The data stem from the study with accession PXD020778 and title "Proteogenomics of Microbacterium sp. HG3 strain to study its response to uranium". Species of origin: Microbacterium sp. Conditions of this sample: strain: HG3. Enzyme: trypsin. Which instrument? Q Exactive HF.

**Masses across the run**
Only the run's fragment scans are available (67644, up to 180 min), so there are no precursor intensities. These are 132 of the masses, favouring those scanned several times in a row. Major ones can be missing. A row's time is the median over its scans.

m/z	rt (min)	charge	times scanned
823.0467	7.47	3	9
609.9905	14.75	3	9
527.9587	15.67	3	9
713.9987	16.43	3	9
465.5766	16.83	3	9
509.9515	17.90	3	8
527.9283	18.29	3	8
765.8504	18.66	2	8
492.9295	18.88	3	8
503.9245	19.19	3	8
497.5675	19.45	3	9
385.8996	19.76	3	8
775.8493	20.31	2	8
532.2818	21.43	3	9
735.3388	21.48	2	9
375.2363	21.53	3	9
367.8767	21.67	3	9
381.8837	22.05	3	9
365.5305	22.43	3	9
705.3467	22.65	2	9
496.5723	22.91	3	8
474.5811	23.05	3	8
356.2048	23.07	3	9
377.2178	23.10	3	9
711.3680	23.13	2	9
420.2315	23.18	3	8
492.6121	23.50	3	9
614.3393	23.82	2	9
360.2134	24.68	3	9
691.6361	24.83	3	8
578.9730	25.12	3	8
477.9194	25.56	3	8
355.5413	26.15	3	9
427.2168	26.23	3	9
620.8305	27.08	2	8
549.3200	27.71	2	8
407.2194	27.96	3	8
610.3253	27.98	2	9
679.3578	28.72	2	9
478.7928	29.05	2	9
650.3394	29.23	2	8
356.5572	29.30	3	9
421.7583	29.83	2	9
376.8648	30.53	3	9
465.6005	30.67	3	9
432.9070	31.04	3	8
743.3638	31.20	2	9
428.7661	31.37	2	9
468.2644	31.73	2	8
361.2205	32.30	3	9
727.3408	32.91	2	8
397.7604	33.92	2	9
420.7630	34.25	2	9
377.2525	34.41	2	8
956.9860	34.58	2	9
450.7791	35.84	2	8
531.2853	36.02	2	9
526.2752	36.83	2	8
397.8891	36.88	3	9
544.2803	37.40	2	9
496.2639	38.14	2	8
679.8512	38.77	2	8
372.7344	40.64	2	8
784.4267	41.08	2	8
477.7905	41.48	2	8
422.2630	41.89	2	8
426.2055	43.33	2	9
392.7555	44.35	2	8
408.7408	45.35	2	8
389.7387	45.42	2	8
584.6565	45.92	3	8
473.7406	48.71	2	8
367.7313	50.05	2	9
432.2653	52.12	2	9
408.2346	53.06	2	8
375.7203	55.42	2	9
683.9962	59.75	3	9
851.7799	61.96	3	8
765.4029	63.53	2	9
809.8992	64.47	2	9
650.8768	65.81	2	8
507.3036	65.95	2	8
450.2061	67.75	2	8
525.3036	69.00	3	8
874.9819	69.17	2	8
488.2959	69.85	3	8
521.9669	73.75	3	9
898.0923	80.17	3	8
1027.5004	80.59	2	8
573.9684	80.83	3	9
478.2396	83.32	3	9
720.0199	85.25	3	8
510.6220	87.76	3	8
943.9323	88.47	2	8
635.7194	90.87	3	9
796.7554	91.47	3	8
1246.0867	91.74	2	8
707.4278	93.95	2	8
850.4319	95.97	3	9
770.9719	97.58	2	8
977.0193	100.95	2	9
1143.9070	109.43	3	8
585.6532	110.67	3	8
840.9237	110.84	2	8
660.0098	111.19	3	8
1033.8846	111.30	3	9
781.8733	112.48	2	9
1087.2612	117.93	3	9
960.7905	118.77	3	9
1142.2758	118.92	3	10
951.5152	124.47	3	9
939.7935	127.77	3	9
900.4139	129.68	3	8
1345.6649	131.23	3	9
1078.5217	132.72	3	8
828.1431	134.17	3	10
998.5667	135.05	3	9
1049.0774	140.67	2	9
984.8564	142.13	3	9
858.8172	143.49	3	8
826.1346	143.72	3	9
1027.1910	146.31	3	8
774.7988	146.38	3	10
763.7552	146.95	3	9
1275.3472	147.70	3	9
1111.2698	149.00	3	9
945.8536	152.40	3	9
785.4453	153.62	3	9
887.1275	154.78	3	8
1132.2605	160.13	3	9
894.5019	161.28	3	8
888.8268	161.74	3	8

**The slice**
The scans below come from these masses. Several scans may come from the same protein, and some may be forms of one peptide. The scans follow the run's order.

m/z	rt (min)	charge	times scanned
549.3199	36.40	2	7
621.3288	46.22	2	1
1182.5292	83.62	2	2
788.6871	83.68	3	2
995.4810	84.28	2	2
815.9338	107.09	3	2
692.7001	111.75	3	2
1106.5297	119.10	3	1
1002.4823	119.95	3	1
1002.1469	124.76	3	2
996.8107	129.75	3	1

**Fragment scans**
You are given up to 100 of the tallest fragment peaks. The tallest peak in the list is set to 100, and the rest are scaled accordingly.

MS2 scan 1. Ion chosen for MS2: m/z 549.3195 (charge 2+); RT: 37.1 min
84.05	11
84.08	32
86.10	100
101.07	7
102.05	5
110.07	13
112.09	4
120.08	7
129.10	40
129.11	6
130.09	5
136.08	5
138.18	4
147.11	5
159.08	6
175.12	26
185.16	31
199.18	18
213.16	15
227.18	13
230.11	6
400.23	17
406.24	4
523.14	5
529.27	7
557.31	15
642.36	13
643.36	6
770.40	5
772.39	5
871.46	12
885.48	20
ID: LLTQIEPGAR
Assignment confidence: 99%
Competing matches: none
Protein: Alpha/beta fold hydrolase (PWF71_07795, A0AAJ5VE62, Microbacterium maritypicum)
Fragment ions: 84.05 imm. E-H2O, 86.10 imm. L/I, 101.07 imm. Q, 102.05 imm. E, 112.09 imm. R-NH3, 129.11 imm. R, 175.12 y1, 199.18 a2, 227.18 b2, 230.11 internal-TQ, 400.23 y4, 529.27 y5, 642.36 y6, 871.46 y8

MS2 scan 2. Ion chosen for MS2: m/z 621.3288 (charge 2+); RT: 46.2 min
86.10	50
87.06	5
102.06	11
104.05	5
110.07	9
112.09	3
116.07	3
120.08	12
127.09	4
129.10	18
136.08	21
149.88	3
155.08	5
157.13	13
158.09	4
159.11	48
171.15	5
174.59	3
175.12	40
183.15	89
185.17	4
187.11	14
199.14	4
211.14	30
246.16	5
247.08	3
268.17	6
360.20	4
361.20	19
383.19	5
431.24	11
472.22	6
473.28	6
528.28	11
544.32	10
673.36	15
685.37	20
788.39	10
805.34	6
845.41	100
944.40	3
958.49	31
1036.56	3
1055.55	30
ID: SVPLGDELANAR
Assignment confidence: 99%
Competing matches: none
Protein: Histidine kinase (PWF71_03525, A0AAJ6APH2, Microbacterium maritypicum)
Fragment ions: 86.10 imm. L/I, 87.06 imm. N, 102.06 imm. E, 112.09 imm. R-NH3, 158.09 y1-NH3, 159.11 a2, 175.12 y1, 183.15 internal-PL-CO, 187.11 b2, 211.14 internal-PL, 246.16 y2, 268.17 internal-PLG, 360.20 y3, 383.19 internal-PLGD, 431.24 y4, 528.28 y10²⁺, 544.32 y5, 673.36 y6, 788.39 y7, 845.41 y8, 958.49 y9, 1055.55 y10

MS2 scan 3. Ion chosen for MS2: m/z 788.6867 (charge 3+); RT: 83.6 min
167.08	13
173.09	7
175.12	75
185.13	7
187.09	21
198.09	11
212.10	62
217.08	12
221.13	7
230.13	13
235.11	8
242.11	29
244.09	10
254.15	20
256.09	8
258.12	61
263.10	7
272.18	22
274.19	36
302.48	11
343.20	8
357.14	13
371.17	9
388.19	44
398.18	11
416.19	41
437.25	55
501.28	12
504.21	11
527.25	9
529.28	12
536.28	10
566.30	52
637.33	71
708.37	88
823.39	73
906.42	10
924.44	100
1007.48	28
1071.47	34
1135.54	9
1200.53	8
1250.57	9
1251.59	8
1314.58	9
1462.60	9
ID: GTAWLDTGTFDQM(ox)TDAAEYVR
Assignment confidence: 99%
Competing matches: none
Fragment ions: 173.09 internal-TA, 175.12 y1, 212.10 b3-H2O, 217.08 internal-DT, 230.13 internal-AW-CO, 235.11 internal-FD-CO, 244.09 internal-DQ, 258.12 internal-AW, 263.10 internal-FD, 274.19 y2, 416.19 b4, 437.25 y3, 501.28 a5, 529.28 b5, 566.30 y4, 637.33 y5, 708.37 y6, 823.39 y7, 924.44 y8, 1007.48 y9-CH4SO, 1071.47 y9, 1135.54 y10-CH4SO, 1250.57 y11-CH4SO, 1314.58 y11

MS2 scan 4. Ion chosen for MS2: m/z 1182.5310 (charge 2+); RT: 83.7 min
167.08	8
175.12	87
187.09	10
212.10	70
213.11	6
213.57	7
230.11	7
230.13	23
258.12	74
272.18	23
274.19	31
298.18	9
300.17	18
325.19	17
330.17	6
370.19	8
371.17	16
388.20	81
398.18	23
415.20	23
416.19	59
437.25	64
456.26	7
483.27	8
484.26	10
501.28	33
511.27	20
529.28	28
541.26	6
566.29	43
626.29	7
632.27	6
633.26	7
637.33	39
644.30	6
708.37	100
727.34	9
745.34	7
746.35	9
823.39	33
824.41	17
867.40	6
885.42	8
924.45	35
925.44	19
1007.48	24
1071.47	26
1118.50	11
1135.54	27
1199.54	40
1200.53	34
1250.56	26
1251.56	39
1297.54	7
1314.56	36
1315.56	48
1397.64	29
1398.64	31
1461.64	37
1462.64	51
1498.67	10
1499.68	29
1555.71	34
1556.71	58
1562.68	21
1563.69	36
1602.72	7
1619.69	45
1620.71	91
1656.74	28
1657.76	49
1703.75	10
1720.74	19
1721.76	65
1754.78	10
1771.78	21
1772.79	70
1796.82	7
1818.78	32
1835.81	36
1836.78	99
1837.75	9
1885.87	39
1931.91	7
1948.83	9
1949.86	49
Same neutral mass as scan 3, in a different charge state and at about the same time. Shared peaks include that scan's y3, y4, y5, y6, y7, y8, y9 and y11.
ID: GTAWLDTGTFDQM(ox)TDAAEYVR
Assignment confidence: 99%
Competing matches: none
Fragment ions: 175.12 y1, 212.10 b3-H2O, 230.11 b3, 274.19 y2, 330.17 internal-LDT, 388.20 a4, 398.18 b4-H2O, 415.20 internal-WLD, 416.19 b4, 437.25 y3, 501.28 a5, 511.27 b5-H2O, 529.28 b5, 566.29 y4, 626.29 b6-H2O, 637.33 y5, 644.30 b6, 708.37 y6, 727.34 b7-H2O, 745.34 b7, 823.39 y7, 885.42 b9-H2O, 924.45 y8, 1007.48 y9-CH4SO, 1071.47 y9, 1135.54 y10-CH4SO, 1199.54 y10, 1250.56 y11-CH4SO, 1251.56 y11-CH4SO M+1, 1297.54 y11-NH3, 1314.56 y11, 1315.56 y11 M+1, 1461.64 y12, 1462.64 y12 M+1, 1562.68 y13, 1563.69 y13 M+1, 1619.69 y14, 1656.74 y15-CH4SO, 1703.75 y15-NH3, 1720.74 y15, 1771.78 y16-CH4SO, 1818.78 y16-NH3, 1835.81 y16, 1948.83 y17

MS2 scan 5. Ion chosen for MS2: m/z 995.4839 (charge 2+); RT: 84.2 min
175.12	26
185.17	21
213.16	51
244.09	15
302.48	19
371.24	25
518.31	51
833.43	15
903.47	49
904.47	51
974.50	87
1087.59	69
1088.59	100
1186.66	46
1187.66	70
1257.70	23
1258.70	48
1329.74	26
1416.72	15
ID: GADTDDSAAVIAAAQDFPVR
Assignment confidence: 90%
Competing matches: none
Fragment ions: 175.12 y1, 185.17 internal-VI-CO, 213.16 internal-VI, 244.09 b3, 371.24 y3, 518.31 y4, 903.47 y8, 904.47 y8 M+1, 974.50 y9, 1087.59 y10, 1186.66 y11, 1257.70 y12

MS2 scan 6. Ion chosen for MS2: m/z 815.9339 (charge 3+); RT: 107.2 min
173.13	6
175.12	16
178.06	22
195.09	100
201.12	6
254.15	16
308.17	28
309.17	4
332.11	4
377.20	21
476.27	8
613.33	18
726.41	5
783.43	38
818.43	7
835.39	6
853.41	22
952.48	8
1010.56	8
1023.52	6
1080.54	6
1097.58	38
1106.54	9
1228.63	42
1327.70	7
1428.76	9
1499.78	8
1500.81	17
ID: no reliable match

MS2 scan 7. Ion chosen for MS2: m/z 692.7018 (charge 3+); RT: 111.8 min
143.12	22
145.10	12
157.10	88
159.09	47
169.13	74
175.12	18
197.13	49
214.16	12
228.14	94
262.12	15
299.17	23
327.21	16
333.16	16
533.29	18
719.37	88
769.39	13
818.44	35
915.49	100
ID: GVAVQINAFNFPVWGSLEK
Assignment confidence: 90%
Competing matches: none
Fragment ions: 157.10 b2, 159.09 imm. W, 169.13 internal-PV-CO, 197.13 internal-PV, 228.14 b3, 262.12 internal-FN, 299.17 internal-AVQ, 327.21 b4, 333.16 internal-NAF, 533.29 y5, 719.37 y6, 818.44 y7, 915.49 y8

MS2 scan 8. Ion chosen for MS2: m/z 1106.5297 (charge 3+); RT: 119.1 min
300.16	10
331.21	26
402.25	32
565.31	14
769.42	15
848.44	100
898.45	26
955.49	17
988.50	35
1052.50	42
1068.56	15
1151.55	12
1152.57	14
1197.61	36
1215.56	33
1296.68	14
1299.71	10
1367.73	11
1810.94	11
ID: GLRDDLVEGLEVAGTYDGELYGM(ox)PWYAGVR
Assignment confidence: 90%
Competing matches: none
Fragment ions: 300.16 internal-EGL, 331.21 y3, 402.25 y4, 565.31 y5, 769.42 b7, 848.44 y7, 955.49 b9, 988.50 y9-CH4SO, 1052.50 y9, 1068.56 b10, 1197.61 b11, 1215.56 y10, 1296.68 b12, 1367.73 b13

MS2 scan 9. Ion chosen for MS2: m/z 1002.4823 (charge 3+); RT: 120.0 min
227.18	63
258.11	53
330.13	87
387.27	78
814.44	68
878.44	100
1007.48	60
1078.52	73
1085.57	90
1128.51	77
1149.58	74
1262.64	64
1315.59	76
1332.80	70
ID: FIMHGDGELAGWVDDVIAAEGM(ox)TADIVR via the M+1 peak
Assignment confidence: 90%
Competing matches: none
Fragment ions: 258.11 internal-AEG, 330.13 internal-VDD, 387.27 y3, 814.44 y8-CH4SO, 878.44 y8, 1007.48 y9, 1078.52 y10, 1128.51 b11, 1262.64 y12

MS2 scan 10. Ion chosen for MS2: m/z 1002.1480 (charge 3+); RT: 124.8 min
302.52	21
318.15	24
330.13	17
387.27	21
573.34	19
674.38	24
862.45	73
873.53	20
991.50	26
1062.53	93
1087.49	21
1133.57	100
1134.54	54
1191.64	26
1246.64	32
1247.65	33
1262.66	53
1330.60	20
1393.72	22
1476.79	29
ID: FIM(ox)HGDGELAGWVDDVIAAEGMTADIVR
Assignment confidence: 90%
Competing matches: none
Fragment ions: 330.13 internal-VDD, 387.27 y3, 573.34 y5, 674.38 y6, 862.45 y8, 991.50 y9, 1062.53 y10, 1087.49 b10, 1133.57 y11, 1246.64 y12, 1247.65 y12 M+1, 1330.60 b12

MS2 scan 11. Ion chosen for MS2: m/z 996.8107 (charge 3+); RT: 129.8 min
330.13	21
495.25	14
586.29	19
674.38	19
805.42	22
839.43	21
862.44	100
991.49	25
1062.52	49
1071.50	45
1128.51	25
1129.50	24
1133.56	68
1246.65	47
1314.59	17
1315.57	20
Compared with scan 10, the neutral mass is about 16.01 Da lighter. The peaks in common include that scan's y6, y8, y9, y10, y11 and y12. Shifted by that mass: that scan's b10 to 1071.50, b12 to 1314.59.
ID: FIMHGDGELAGWVDDVIAAEGMTADIVR
Assignment confidence: 90%
Competing matches: none
Fragment ions: 330.13 internal-VDD, 586.29 b5, 674.38 y6, 805.42 y7, 862.44 y8, 991.49 y9, 1062.52 y10, 1071.50 b10, 1128.51 b11, 1133.56 y11, 1246.65 y12, 1314.59 b12

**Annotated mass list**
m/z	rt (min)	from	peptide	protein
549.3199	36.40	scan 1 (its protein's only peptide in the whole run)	LLTQIEPGAR	Alpha/beta fold hydrolase (A0AAJ5VE62) (rests on one peptide)
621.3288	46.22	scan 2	SVPLGDELANAR	Histidine kinase (A0AAJ6APH2)
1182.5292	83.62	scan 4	GTAWLDTGTFDQM(ox)TDAAEYVR	-
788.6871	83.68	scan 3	GTAWLDTGTFDQM(ox)TDAAEYVR	-
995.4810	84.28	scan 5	GADTDDSAAVIAAAQDFPVR	-
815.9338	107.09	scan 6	no label	-
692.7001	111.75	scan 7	GVAVQINAFNFPVWGSLEK	-
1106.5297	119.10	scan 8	GLRDDLVEGLEVAGTYDGELYGM(ox)PWYAGVR	-
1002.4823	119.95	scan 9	FIMHGDGELAGWVDDVIAAEGM(ox)TADIVR via the M+1 peak	-
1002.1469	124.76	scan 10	FIM(ox)HGDGELAGWVDDVIAAEGMTADIVR	-
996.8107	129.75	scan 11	FIMHGDGELAGWVDDVIAAEGMTADIVR	-